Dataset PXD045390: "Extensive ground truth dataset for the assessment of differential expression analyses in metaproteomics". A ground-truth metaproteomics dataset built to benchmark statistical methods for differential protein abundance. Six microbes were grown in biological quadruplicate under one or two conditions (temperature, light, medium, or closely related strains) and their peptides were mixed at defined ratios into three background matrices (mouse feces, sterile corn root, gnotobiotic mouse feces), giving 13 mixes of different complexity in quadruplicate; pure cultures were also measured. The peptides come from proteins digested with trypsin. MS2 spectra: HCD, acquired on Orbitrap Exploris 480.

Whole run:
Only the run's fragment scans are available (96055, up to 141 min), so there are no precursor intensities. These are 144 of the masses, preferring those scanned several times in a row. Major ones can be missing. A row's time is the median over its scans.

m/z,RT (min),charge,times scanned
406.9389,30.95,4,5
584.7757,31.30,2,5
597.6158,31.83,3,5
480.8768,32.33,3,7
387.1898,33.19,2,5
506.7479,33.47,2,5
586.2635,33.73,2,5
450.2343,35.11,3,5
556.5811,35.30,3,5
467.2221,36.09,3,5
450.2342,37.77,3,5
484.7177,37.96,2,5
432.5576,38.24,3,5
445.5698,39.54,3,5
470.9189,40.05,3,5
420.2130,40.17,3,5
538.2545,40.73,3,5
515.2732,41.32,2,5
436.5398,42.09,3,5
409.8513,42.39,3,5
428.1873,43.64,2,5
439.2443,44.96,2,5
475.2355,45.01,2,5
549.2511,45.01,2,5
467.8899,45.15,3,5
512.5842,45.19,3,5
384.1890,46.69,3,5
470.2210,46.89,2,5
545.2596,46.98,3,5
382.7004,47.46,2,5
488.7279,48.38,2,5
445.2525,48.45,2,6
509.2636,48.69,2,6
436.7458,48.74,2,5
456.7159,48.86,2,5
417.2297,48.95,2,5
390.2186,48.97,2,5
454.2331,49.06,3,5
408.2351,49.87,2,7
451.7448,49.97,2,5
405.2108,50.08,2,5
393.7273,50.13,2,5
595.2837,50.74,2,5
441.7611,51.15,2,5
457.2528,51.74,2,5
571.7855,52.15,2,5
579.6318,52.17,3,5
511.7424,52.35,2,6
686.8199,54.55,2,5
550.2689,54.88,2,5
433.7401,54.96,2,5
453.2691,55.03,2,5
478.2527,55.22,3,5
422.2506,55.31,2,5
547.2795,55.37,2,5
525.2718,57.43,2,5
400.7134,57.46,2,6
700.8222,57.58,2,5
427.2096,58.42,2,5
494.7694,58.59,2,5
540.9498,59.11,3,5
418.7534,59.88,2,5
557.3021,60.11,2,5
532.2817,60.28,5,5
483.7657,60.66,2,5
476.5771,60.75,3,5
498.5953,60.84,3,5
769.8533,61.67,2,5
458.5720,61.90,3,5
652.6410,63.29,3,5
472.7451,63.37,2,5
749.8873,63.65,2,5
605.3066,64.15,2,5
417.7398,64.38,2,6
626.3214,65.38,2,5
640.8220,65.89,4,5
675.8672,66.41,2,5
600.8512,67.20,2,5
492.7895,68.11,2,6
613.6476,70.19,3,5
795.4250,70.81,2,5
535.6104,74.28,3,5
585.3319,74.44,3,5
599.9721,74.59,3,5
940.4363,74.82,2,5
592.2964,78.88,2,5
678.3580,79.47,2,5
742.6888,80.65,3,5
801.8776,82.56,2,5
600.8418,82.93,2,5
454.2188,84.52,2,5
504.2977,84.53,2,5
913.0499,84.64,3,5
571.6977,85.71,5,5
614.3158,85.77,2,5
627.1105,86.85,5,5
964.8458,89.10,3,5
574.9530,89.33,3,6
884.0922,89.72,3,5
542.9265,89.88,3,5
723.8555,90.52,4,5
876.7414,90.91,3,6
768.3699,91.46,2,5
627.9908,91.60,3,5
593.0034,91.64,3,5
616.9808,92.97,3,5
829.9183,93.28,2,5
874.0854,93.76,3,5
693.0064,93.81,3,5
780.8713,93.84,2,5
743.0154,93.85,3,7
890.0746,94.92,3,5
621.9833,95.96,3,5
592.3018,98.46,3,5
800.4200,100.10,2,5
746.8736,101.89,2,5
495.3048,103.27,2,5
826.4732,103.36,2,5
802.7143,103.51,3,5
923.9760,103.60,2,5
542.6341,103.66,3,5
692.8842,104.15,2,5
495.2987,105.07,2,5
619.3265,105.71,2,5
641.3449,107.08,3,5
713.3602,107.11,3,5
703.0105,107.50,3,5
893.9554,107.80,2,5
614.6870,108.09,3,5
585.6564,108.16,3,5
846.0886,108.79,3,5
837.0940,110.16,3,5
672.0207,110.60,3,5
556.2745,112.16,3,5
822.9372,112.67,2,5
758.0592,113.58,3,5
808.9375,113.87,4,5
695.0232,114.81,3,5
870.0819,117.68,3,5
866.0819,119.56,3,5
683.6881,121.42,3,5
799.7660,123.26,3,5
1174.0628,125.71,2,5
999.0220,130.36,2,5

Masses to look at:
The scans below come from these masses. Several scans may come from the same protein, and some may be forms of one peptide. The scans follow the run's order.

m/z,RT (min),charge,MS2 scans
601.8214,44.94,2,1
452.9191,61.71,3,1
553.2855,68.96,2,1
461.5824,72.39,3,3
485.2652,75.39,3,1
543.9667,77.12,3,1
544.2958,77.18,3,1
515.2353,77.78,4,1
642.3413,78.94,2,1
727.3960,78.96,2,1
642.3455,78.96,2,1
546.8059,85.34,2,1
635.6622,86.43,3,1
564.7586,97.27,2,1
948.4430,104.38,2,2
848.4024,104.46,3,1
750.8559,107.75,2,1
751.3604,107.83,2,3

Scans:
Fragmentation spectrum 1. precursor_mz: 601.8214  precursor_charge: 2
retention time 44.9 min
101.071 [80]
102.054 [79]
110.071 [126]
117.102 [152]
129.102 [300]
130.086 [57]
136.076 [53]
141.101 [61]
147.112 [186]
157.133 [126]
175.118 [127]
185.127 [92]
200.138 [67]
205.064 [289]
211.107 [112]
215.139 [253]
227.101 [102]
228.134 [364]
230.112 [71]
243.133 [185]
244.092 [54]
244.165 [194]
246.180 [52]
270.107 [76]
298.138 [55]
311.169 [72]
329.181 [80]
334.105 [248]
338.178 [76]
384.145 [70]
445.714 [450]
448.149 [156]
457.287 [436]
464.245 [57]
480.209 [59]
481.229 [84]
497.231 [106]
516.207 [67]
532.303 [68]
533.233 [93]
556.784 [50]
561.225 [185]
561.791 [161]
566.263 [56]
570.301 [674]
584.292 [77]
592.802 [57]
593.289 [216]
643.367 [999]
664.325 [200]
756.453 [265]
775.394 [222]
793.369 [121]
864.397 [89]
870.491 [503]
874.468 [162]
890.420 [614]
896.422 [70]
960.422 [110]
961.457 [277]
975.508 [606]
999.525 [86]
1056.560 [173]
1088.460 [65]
Peptide call: VQTVDQANSLK (high, 99%)
Peak identities: 101.071 -> Q immonium, 129.102 -> y1-H2O, 130.086 -> y1-NH3, 147.112 -> y1, 200.138 -> a2, 211.107 -> b2-NH3, 228.134 -> b2, 311.169 -> b3-H2O, 329.181 -> b3, 532.303 -> y5, 775.394 -> y7, 874.468 -> y8, 975.508 -> y9
Probable second peptide in the scan: M(+15.99)GENIWGRPK (2+), giving 205.064 -> b2, 244.165 -> y2, 334.105 -> b3, 448.149 -> b4, 457.287 -> y4, 643.367 -> y5, 756.453 -> y6, 870.491 -> y7, 1056.560 -> y9

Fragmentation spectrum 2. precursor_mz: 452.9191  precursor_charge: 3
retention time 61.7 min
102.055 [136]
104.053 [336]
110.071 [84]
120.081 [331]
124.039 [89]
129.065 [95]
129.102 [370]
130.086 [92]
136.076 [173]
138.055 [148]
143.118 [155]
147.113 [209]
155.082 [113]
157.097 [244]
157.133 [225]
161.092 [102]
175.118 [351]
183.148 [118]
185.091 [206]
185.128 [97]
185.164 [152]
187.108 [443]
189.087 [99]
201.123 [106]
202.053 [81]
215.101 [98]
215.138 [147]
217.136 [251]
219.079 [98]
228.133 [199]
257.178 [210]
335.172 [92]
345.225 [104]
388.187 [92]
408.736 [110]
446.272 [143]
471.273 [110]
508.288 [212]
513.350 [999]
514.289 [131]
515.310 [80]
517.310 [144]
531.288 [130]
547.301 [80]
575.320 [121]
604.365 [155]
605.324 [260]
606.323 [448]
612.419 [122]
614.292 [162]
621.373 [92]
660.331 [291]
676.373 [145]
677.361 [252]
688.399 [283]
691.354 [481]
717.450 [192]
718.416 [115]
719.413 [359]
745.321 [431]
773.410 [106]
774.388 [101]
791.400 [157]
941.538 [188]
Peptide call: KPSDWMVPLKR (high, 99%)
Peak identities: 104.053 -> M immonium, 157.097 -> b3(2+), 175.118 -> y1, 257.178 -> y4(2+), 513.350 -> y4, 612.419 -> y5, 614.292 -> b5

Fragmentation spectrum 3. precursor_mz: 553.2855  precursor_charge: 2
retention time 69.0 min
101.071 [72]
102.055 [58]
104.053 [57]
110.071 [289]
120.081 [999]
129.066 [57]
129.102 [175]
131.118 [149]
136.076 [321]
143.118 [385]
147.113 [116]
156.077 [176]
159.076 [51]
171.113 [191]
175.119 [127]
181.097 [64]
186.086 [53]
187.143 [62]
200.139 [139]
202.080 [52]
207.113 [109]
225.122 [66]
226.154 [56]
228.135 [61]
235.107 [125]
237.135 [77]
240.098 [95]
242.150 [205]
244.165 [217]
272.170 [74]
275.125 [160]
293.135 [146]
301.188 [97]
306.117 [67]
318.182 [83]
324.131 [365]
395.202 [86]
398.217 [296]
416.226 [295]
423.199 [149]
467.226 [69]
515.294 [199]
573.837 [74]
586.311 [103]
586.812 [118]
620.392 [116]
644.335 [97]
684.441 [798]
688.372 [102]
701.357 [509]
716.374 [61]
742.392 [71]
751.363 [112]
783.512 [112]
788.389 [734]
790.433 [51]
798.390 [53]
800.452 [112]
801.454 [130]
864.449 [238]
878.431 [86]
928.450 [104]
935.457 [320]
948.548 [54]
Peptide call: GLFSGEVGSPR (high, 99%)
Peak identities: 102.055 -> E immonium, 120.081 -> F immonium, 143.118 -> a2, 171.113 -> b2, 175.119 -> y1, 272.170 -> y2, 318.182 -> b3, 398.217 -> y4-H2O, 416.226 -> y4, 515.294 -> y5, 644.335 -> y6, 701.357 -> y7, 788.389 -> y8, 935.457 -> y9

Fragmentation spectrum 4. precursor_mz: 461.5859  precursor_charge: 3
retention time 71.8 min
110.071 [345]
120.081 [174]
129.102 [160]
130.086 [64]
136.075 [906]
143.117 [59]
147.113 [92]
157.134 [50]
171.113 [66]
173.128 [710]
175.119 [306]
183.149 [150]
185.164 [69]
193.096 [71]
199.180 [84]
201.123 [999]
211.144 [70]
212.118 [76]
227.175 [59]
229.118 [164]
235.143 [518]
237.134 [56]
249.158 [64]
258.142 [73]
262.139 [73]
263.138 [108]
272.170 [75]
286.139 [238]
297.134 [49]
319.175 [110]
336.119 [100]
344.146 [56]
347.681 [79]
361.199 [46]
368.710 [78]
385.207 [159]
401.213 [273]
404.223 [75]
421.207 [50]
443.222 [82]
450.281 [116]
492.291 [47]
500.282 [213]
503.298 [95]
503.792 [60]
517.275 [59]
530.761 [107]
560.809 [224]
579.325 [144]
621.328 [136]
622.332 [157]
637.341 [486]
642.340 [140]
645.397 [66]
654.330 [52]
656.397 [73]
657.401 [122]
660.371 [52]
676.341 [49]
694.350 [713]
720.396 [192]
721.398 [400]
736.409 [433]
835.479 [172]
Peptide call: VYDGLVVHVPER (high, 99%)
Peak identities: 110.071 -> H immonium, 136.075 -> Y immonium, 175.119 -> y1, 235.143 -> a2, 263.138 -> b2, 286.139 -> internal DGL, 319.175 -> y5(2+), 336.119 -> internal YDG, 368.710 -> y6(2+), 385.207 -> internal DGLV, 401.213 -> y3, 500.282 -> y4, 503.298 -> y9(2+), 560.809 -> y10(2+), 637.341 -> y5, 642.340 -> y11(2+), 736.409 -> y6, 835.479 -> y7

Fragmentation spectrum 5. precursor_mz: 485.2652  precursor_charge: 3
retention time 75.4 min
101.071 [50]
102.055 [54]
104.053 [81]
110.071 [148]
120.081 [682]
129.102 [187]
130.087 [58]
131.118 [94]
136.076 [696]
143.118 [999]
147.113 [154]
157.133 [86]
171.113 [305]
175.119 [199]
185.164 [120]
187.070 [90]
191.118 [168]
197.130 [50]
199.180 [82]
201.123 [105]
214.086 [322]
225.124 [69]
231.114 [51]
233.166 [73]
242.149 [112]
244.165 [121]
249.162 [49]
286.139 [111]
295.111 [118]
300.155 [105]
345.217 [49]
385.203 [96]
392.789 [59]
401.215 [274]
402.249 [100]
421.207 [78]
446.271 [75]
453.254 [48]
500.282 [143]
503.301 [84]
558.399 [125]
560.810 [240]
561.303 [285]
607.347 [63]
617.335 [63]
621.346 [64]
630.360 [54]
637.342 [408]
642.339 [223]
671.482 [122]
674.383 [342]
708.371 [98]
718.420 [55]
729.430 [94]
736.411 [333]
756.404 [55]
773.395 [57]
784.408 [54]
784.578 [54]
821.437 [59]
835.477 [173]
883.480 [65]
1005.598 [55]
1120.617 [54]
Compared with scan 4, this peptide measures about 71.04 Da heavier. The peaks in common include that scan's y3, y4, y5, y6, y7, y9(2+), y10(2+) and y11(2+).
Peptide call: AVYDGLVVHVPER (high, 99%)
Peak identities: 102.055 -> E immonium, 110.071 -> H immonium, 136.076 -> Y immonium, 143.118 -> a2, 171.113 -> b2, 175.119 -> y1, 197.130 -> internal VP, 286.139 -> internal DGL, 401.215 -> y3, 500.282 -> y4, 503.301 -> y9(2+), 560.810 -> y10(2+), 637.342 -> y5, 642.339 -> y11(2+), 736.411 -> y6, 835.477 -> y7, 1005.598 -> y9, 1120.617 -> y10

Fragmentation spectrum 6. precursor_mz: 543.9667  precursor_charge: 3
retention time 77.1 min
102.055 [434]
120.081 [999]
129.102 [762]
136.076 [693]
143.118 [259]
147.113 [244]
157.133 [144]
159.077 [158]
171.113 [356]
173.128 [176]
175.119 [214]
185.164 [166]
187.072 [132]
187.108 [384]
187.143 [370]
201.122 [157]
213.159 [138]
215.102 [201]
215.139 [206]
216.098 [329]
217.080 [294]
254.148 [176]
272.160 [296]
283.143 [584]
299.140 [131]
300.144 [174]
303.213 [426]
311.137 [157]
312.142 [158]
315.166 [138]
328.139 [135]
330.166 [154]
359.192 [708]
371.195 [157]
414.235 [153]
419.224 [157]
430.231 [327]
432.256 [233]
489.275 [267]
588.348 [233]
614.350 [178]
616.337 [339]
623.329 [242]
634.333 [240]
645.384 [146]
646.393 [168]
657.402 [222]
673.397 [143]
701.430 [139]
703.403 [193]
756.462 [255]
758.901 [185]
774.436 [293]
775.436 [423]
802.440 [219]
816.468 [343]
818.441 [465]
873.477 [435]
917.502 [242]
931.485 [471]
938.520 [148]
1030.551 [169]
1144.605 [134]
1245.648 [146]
Peptide call: IGTITNVDDLVADKR (high, 99%)
Peak identities: 143.118 -> a2, 171.113 -> b2, 175.119 -> y1, 254.148 -> b3-H2O, 272.160 -> b3, 303.213 -> y2, 315.166 -> internal TNV, 414.235 -> internal VADK, 430.231 -> internal TITN, 489.275 -> y4, 588.348 -> y5, 623.329 -> y11(2+), 701.430 -> y6, 758.901 -> y14(2+), 816.468 -> y7, 931.485 -> y8, 1030.551 -> y9, 1144.605 -> y10, 1245.648 -> y11

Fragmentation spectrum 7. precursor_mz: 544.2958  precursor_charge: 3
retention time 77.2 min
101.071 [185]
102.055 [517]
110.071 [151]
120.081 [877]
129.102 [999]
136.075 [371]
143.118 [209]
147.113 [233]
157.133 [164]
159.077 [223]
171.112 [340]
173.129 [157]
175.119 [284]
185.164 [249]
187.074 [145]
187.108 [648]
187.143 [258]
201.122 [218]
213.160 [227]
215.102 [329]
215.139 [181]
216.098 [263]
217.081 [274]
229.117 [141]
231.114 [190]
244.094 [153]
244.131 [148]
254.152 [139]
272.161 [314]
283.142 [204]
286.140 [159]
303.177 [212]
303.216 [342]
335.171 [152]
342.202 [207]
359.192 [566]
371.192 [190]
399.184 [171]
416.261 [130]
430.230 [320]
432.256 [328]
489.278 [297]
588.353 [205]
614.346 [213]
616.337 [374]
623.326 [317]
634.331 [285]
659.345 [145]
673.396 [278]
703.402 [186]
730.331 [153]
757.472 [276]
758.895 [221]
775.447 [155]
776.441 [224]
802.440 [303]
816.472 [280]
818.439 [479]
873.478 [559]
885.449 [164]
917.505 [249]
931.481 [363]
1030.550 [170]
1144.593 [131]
Peptide call: IGTITNVDDLVADKR selected as M+1 (high, 99%)
Peak identities: 143.118 -> a2, 171.112 -> b2, 175.119 -> y1, 254.152 -> b3-H2O, 272.161 -> b3, 286.140 -> internal VAD, 303.216 -> y2, 430.230 -> internal TITN, 489.278 -> y4, 588.353 -> y5, 623.326 -> y11(2+), 758.895 -> y14(2+), 816.472 -> y7, 931.481 -> y8, 1030.550 -> y9, 1144.593 -> y10

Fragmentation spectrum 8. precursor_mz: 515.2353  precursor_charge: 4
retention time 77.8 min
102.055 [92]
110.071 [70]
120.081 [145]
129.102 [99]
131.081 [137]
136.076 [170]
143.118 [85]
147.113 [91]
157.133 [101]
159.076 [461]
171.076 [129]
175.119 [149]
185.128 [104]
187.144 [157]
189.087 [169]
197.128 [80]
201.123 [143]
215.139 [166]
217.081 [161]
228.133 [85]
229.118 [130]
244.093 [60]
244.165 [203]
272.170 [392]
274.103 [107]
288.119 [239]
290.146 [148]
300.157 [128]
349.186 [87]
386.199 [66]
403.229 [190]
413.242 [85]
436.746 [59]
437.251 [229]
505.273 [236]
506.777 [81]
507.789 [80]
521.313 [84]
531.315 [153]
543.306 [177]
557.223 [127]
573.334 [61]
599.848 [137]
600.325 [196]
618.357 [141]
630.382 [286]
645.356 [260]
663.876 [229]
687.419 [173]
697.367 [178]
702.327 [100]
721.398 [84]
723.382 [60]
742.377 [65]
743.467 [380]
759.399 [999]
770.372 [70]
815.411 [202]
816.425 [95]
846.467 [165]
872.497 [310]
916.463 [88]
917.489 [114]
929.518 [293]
Peptide call: YDHSLMHNDFTPYYVR (fairly high, 90%)
Peak identities: 110.071 -> H immonium, 120.081 -> F immonium, 136.076 -> Y immonium, 175.119 -> y1, 349.186 -> y5(2+), 437.251 -> y3, 557.223 -> b9(2+), 697.367 -> y5
Probable second peptide in the scan: IADLLGVSSR (2+), giving 185.128 -> b2, 300.157 -> b3, 413.242 -> b4, 505.273 -> y5, 618.357 -> y6, 846.467 -> y8

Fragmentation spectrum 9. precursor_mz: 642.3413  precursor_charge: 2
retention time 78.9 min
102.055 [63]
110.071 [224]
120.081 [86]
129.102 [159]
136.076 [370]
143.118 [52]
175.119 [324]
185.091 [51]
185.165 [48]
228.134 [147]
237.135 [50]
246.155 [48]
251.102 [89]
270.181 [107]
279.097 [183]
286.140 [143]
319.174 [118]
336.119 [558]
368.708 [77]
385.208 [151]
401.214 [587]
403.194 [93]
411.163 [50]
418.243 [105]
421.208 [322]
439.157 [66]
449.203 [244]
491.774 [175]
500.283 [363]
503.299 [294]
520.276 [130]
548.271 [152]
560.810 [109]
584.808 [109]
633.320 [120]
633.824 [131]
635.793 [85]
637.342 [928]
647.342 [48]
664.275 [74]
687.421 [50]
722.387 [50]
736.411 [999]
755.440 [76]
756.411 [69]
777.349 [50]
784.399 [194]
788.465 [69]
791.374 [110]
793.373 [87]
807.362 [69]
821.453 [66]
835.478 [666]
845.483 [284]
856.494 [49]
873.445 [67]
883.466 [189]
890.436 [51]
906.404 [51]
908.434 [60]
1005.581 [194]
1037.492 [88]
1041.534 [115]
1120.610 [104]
Against scan 4, this peptide measures about 99.07 Da lighter. Recurring here: scan 4's y4, y5, y5(2+), y6, y6(2+), y7, y9(2+) and y10(2+).
Peptide call: YDGLVVHVPER (high, 99%)
Peak identities: 102.055 -> E immonium, 110.071 -> H immonium, 136.076 -> Y immonium, 175.119 -> y1, 237.135 -> internal VH, 251.102 -> a2, 270.181 -> internal GLV, 279.097 -> b2, 286.140 -> internal DGL, 319.174 -> y5(2+), 336.119 -> b3, 368.708 -> y6(2+), 385.208 -> internal DGLV, 401.214 -> y3, 418.243 -> y7(2+), 421.208 -> a4, 449.203 -> b4, 500.283 -> y4, 503.299 -> y9(2+), 520.276 -> a5, 548.271 -> b5, 560.810 -> y10(2+), 633.824 -> precursor-NH3(2+), 637.342 -> y5, 647.342 -> b6, 736.411 -> y6, 784.399 -> b7, 835.478 -> y7, 883.466 -> b8, 1005.581 -> y9, 1120.610 -> y10

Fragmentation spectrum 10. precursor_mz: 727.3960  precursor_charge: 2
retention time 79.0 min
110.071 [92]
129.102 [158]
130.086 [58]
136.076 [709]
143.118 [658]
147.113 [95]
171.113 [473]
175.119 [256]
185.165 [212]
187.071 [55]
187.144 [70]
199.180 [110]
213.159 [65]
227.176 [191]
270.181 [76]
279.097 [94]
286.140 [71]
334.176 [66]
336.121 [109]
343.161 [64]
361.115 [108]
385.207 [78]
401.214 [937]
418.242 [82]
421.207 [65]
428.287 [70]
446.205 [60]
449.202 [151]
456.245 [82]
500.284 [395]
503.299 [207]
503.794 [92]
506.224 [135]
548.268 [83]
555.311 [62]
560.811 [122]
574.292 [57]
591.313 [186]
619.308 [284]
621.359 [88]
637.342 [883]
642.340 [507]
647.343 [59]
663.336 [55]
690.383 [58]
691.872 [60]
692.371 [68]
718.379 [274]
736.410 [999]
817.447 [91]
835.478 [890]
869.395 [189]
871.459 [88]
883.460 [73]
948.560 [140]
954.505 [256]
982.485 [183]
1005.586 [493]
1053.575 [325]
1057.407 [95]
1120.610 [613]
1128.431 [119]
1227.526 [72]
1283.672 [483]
Same neutral mass as scan 5, at another charge, but 4 min later. Recurring here: scan 5's y5, y6, y7, y9, y9(2+), y10, y10(2+) and y11(2+).
Peptide call: AVYDGLVVHVPER (high, 99%)
Peak identities: 110.071 -> H immonium, 136.076 -> Y immonium, 143.118 -> a2, 171.113 -> b2, 175.119 -> y1, 185.165 -> internal LV-CO, 213.159 -> internal LV, 270.181 -> internal GLV, 279.097 -> internal YD, 286.140 -> internal DGL, 334.176 -> b3, 336.121 -> internal YDG, 385.207 -> internal DGLV, 401.214 -> y3, 418.242 -> y7(2+), 421.207 -> a4, 449.202 -> b4, 500.284 -> y4, 503.299 -> y9(2+), 506.224 -> b5, 560.811 -> y10(2+), 591.313 -> a6, 619.308 -> b6, 637.342 -> y5, 642.340 -> y11(2+), 690.383 -> a7, 691.872 -> y12(2+), 692.371 -> y12(2+) iso1, 718.379 -> b7, 736.410 -> y6, 817.447 -> b8, 835.478 -> y7, 948.560 -> y8, 954.505 -> b9, 1005.586 -> y9, 1053.575 -> b10, 1120.610 -> y10, 1283.672 -> y11

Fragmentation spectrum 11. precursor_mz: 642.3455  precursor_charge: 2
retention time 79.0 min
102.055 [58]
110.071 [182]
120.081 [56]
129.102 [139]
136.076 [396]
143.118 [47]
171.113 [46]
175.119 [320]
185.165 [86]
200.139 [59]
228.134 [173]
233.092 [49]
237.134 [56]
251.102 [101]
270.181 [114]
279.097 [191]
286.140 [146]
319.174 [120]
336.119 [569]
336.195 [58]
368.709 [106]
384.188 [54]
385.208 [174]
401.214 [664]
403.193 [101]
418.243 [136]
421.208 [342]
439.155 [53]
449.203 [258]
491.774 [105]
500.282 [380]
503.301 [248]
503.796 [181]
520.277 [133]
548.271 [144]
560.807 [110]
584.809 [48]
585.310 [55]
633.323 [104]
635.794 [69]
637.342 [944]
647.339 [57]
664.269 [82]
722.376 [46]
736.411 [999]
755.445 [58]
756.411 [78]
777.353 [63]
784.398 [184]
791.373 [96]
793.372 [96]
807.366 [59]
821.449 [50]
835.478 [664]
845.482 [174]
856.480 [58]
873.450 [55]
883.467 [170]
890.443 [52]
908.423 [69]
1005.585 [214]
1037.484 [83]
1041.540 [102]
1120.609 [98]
Same precursor as scan 9 and at about the same time. Shared peaks include scan 9's y6, y6(2+), y7, y7(2+), y9, y9(2+), y10 and y10(2+).
Peptide call: YDGLVVHVPER (fairly high, 90%)
Peak identities: 102.055 -> E immonium, 110.071 -> H immonium, 136.076 -> Y immonium, 143.118 -> internal GL-CO, 171.113 -> internal GL, 175.119 -> y1, 237.134 -> internal VH, 251.102 -> a2, 270.181 -> internal GLV, 279.097 -> b2, 286.140 -> internal DGL, 319.174 -> y5(2+), 336.119 -> b3, 368.709 -> y6(2+), 384.188 -> y3-NH3, 385.208 -> internal DGLV, 401.214 -> y3, 418.243 -> y7(2+), 421.208 -> a4, 449.203 -> b4, 500.282 -> y4, 503.301 -> y9(2+), 520.277 -> a5, 548.271 -> b5, 560.807 -> y10(2+), 637.342 -> y5, 647.339 -> b6, 736.411 -> y6, 784.398 -> b7, 835.478 -> y7, 883.467 -> b8, 1005.585 -> y9, 1120.609 -> y10

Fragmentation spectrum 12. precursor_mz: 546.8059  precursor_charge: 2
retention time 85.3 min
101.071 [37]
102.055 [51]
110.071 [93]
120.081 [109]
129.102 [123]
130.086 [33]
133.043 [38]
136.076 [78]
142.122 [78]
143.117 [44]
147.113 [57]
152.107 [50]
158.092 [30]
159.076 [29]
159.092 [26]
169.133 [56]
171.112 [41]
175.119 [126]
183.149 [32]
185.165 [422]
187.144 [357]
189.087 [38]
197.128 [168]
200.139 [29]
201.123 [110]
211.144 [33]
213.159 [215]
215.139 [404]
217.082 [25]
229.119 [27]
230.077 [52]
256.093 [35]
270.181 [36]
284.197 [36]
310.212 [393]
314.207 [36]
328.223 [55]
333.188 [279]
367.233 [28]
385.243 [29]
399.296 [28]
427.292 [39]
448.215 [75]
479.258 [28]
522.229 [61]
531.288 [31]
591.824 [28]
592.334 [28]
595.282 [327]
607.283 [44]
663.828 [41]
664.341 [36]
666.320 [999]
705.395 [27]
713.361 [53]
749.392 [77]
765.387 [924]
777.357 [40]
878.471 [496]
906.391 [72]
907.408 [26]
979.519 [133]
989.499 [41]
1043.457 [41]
Peptide call: LTIVAFDGTR (high, 99%)
Peak identities: 120.081 -> F immonium, 143.117 -> internal VA-CO, 158.092 -> y1-NH3, 159.076 -> internal GT, 171.112 -> internal VA, 175.119 -> y1, 187.144 -> a2, 197.128 -> b2-H2O, 215.139 -> b2, 284.197 -> internal IVA, 310.212 -> b3-H2O, 314.207 -> internal TIV, 328.223 -> b3, 333.188 -> y3, 385.243 -> internal TIVA, 399.296 -> a4, 427.292 -> b4, 448.215 -> y4, 595.282 -> y5, 666.320 -> y6, 765.387 -> y7, 878.471 -> y8, 979.519 -> y9
Probable second peptide in the scan: LVVIGLHEMDEGAVR (3+), giving 213.159 -> b2, 531.288 -> y5, 777.357 -> y7, 906.391 -> y8, 1043.457 -> y9

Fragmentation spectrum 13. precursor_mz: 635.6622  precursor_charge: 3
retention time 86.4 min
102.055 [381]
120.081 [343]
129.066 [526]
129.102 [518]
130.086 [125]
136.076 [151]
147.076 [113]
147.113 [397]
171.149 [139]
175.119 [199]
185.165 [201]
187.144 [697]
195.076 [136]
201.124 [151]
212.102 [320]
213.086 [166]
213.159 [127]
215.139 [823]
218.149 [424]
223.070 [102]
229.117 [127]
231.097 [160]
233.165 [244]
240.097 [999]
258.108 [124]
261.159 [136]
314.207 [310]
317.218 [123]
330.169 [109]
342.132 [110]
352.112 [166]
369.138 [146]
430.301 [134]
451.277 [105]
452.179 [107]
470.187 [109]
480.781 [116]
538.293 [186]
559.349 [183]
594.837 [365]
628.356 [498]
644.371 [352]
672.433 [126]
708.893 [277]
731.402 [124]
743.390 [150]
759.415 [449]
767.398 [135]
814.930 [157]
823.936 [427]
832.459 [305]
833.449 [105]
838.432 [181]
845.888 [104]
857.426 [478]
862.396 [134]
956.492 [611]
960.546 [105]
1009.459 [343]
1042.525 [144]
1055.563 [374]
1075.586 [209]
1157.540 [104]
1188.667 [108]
Peptide call: EQETEVLDKC(+57.02)IELVAK selected as M+1 (high, 99%)
Peak identities: 102.055 -> a1, 129.102 -> y1-H2O, 130.086 -> y1-NH3, 147.113 -> y1, 185.165 -> internal VL-CO, 201.124 -> y2-NH3, 213.086 -> internal ET-H2O, 213.159 -> internal VL, 218.149 -> y2, 229.117 -> internal EV, 231.097 -> internal ET, 240.097 -> b2-H2O, 258.108 -> b2, 317.218 -> y3, 330.169 -> internal TEV, 369.138 -> b3-H2O, 430.301 -> y4, 470.187 -> b4-H2O, 480.781 -> y8(2+), 538.293 -> y9(2+), 559.349 -> y5, 594.837 -> y10(2+), 644.371 -> y11(2+), 672.433 -> y6, 708.893 -> y12(2+), 759.415 -> y13(2+), 814.930 -> y14-H2O(2+), 823.936 -> y14(2+), 832.459 -> y7, 960.546 -> y8, 1075.586 -> y9, 1188.667 -> y10

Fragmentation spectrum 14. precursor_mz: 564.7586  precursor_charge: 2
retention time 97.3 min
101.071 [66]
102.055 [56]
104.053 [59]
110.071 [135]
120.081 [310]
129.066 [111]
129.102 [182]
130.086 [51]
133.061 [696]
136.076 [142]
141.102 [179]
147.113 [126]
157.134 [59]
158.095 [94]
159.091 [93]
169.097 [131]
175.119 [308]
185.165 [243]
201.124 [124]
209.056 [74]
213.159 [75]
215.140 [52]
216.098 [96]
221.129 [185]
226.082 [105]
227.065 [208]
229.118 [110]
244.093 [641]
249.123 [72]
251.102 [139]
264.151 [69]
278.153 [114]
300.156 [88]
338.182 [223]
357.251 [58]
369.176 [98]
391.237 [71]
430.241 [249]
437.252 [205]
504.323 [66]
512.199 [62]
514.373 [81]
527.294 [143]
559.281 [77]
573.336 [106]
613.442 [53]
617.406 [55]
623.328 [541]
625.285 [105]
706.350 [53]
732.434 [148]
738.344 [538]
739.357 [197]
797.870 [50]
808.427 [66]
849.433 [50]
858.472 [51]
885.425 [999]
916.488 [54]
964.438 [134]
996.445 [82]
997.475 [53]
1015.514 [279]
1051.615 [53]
Peptide call: DQFDWVYR (high, 99%)
Peak identities: 101.071 -> Q immonium, 120.081 -> F immonium, 136.076 -> Y immonium, 158.095 -> y1-NH3, 159.091 -> W immonium, 175.119 -> y1, 216.098 -> a2, 226.082 -> b2-H2O, 227.065 -> b2-NH3, 244.093 -> b2, 338.182 -> y2, 437.252 -> y3, 623.328 -> y4, 885.425 -> y6

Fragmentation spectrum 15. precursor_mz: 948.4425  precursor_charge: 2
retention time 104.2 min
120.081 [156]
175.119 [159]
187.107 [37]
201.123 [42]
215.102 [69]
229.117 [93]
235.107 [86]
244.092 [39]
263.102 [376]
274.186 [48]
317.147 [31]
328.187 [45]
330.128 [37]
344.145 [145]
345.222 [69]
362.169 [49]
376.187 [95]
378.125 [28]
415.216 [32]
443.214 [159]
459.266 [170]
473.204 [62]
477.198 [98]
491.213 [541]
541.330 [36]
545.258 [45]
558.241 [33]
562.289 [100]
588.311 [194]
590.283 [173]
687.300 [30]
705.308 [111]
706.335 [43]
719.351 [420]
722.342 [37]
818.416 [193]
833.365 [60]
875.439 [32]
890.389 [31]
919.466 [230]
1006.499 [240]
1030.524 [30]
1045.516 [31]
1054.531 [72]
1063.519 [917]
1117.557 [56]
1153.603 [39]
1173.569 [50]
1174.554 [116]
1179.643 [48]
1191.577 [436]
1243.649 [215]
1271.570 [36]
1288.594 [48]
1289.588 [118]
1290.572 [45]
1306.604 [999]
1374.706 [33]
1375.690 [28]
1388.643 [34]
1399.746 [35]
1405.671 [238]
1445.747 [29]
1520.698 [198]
Peptide call: FDLDVDQGSTVMENAVR (high, 99%)
Peak identities: 120.081 -> F immonium, 175.119 -> y1, 187.107 -> internal DV-CO, 201.123 -> internal TV, 215.102 -> internal DV, 229.117 -> internal DL, 235.107 -> a2, 244.092 -> internal DQ, 263.102 -> b2, 274.186 -> y2, 328.187 -> internal LDV, 330.128 -> internal DVD, 344.145 -> internal DLD, 345.222 -> y3, 376.187 -> b3, 443.214 -> internal DLDV, 459.266 -> y4, 473.204 -> b4-H2O, 491.213 -> b4, 562.289 -> a5, 588.311 -> y5, 590.283 -> b5, 687.300 -> b6-H2O, 705.308 -> b6, 719.351 -> y6, 818.416 -> y7, 833.365 -> b7, 890.389 -> b8, 919.466 -> y8, 1006.499 -> y9, 1045.516 -> y10-H2O, 1063.519 -> y10, 1173.569 -> y11-H2O, 1174.554 -> y11-NH3, 1191.577 -> y11, 1288.594 -> y12-H2O, 1289.588 -> y12-NH3, 1290.572 -> b12-H2O, 1306.604 -> y12, 1388.643 -> y13-NH3, 1405.671 -> y13, 1520.698 -> y14

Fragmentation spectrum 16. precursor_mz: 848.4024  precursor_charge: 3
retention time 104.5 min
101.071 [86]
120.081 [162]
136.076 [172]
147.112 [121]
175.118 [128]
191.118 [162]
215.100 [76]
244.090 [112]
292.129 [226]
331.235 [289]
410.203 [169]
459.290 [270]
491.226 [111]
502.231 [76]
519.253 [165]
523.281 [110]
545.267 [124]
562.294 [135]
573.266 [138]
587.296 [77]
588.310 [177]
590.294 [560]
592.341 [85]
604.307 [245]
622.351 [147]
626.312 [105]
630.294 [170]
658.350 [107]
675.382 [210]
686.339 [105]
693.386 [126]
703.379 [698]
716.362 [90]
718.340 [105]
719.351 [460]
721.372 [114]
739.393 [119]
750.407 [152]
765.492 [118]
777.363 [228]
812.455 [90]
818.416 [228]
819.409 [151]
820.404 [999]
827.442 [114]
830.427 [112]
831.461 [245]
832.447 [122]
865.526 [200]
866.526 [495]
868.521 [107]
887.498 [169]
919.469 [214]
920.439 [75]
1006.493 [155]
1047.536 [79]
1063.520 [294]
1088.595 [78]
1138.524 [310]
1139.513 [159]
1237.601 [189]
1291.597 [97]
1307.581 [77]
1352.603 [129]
Against scan 15, this peptide measures about 647.31 Da heavier. Shared peaks include scan 15's y1, y5, y6, y7, y8, y9 and y10. Moved by the same mass: scan 15's b4 to 1138.524 (b10 here), b5 to 1237.601 (b11 here), b6 to 1352.603 (b12 here).
Peptide call: AFDGTRFDLDVDQGSTVMENAVR (fairly high, 90%)
Peak identities: 101.071 -> Q immonium, 120.081 -> F immonium, 175.118 -> y1, 191.118 -> a2, 587.296 -> y11-H2O(2+), 588.310 -> y5, 630.294 -> b6-H2O, 719.351 -> y6, 777.363 -> b7-H2O, 818.416 -> y7, 919.469 -> y8, 1006.493 -> y9, 1063.520 -> y10, 1138.524 -> b10, 1237.601 -> b11, 1352.603 -> b12

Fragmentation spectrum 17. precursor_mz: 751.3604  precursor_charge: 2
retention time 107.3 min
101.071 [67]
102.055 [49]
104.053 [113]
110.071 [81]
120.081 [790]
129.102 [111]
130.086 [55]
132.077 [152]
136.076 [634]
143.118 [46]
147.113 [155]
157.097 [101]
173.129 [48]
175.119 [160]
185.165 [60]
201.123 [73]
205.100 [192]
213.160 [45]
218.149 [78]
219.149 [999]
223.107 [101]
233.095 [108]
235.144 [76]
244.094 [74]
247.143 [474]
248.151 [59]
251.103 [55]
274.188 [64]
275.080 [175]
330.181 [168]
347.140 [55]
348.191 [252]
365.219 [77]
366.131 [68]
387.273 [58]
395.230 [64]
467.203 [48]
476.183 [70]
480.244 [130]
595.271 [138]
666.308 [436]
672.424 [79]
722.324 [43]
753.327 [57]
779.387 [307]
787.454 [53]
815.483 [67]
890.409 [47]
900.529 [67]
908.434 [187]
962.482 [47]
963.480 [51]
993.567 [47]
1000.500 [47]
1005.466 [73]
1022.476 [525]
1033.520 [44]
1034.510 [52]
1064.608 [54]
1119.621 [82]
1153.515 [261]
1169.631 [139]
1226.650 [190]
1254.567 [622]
Peptide call: FVTMNEIADDFAK selected as M+1 (high, 99%)
Peak identities: 102.055 -> E immonium, 104.053 -> M immonium, 120.081 -> F immonium, 129.102 -> y1-H2O, 130.086 -> y1-NH3, 147.113 -> y1, 201.123 -> y2-NH3, 205.100 -> internal TM-CO, 218.149 -> y2, 219.149 -> a2, 233.095 -> internal TM, 244.094 -> internal NE, 247.143 -> b2, 330.181 -> b3-H2O, 347.140 -> internal TMN, 348.191 -> b3, 365.219 -> y3, 476.183 -> internal TMNE, 480.244 -> y4, 595.271 -> y5, 666.308 -> y6, 779.387 -> y7, 908.434 -> y8, 1022.476 -> y9, 1153.515 -> y10, 1254.567 -> y11

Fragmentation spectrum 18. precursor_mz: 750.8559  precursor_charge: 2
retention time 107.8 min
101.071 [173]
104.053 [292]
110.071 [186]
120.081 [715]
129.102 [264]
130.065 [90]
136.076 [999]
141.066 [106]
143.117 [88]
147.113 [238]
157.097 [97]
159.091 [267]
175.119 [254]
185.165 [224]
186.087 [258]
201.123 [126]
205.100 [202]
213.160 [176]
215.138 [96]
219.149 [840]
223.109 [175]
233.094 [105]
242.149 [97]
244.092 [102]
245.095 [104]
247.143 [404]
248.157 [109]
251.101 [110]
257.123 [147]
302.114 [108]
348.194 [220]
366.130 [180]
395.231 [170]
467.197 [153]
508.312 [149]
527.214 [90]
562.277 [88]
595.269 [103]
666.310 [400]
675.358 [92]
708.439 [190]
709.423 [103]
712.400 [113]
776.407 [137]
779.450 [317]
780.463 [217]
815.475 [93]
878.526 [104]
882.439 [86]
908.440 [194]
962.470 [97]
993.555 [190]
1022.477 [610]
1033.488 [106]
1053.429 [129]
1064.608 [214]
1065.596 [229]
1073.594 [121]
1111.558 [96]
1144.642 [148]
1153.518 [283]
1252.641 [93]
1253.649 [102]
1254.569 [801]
Peptide call: FVTMNEIADDFAK (high, 99%)
Peak identities: 104.053 -> M immonium, 120.081 -> F immonium, 129.102 -> y1-H2O, 147.113 -> y1, 201.123 -> y2-NH3, 219.149 -> a2, 247.143 -> b2, 348.194 -> b3, 595.269 -> y5, 666.310 -> y6, 908.440 -> y8, 1022.477 -> y9, 1153.518 -> y10, 1254.569 -> y11
Probable second peptide in the scan: ANSGHPGMPM(+15.99)GMADVATVLFTK (3+), giving 186.087 -> b2, 395.231 -> y3, 467.197 -> b5, 508.312 -> y4, 993.555 -> y9, 1053.429 -> b11

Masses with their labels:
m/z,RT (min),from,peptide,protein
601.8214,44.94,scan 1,VQTVDQANSLK,DUF1217 domain-containing protein (Q1MKP9)
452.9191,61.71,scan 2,KPSDWMVPLKR,Chitooligosaccharide deacetylase (Q1M4W5)
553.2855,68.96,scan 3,GLFSGEVGSPR,Chitooligosaccharide deacetylase (Q1M4W5)
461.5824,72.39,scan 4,VYDGLVVHVPER,fdxB2
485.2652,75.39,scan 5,AVYDGLVVHVPER,fdxB2
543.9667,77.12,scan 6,IGTITNVDDLVADKR,DUF1217 domain-containing protein (Q1MKP9)
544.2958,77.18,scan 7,IGTITNVDDLVADKR selected as M+1,DUF1217 domain-containing protein (Q1MKP9)
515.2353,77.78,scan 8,YDHSLMHNDFTPYYVR,Chitooligosaccharide deacetylase (Q1M4W5)
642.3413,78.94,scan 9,YDGLVVHVPER,fdxB2
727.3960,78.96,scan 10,AVYDGLVVHVPER,fdxB2
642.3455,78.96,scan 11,YDGLVVHVPER,fdxB2
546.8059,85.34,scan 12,LTIVAFDGTR,fdxB2
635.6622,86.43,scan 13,EQETEVLDKC(+57.02)IELVAK selected as M+1,Chitooligosaccharide deacetylase (Q1M4W5)
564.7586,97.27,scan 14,DQFDWVYR,Chitooligosaccharide deacetylase (Q1M4W5)
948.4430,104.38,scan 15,FDLDVDQGSTVMENAVR,fdxB2
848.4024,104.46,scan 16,AFDGTRFDLDVDQGSTVMENAVR,fdxB2
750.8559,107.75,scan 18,FVTMNEIADDFAK,Chitooligosaccharide deacetylase (Q1M4W5)
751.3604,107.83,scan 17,FVTMNEIADDFAK selected as M+1,Chitooligosaccharide deacetylase (Q1M4W5)

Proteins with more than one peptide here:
- Scans 1, 6 and 7: 2 peptides of DUF1217 domain-containing protein (RL0958, Q1MKP9, Rhizobium johnstonii). These scans cover residues 274-288 and 344-354 of its 1109 residues.
- Scans 2, 3, 8, 13, 14, 17 and 18: 6 peptides of Chitooligosaccharide deacetylase (pRL120140, Q1M4W5, Rhizobium johnstonii). These scans cover residues 35-45, 99-114, 145-160, 173-183, 228-235 and 275-287 of its 293 residues.
- Scans 4, 5, 9, 10, 11, 12, 15 and 16: 6 peptides of Ferredoxin, 2Fe-2S (fdxB2, Q1MFY3, Rhizobium johnstonii). These scans cover residues 4-30 and 92-104 of its 106 residues.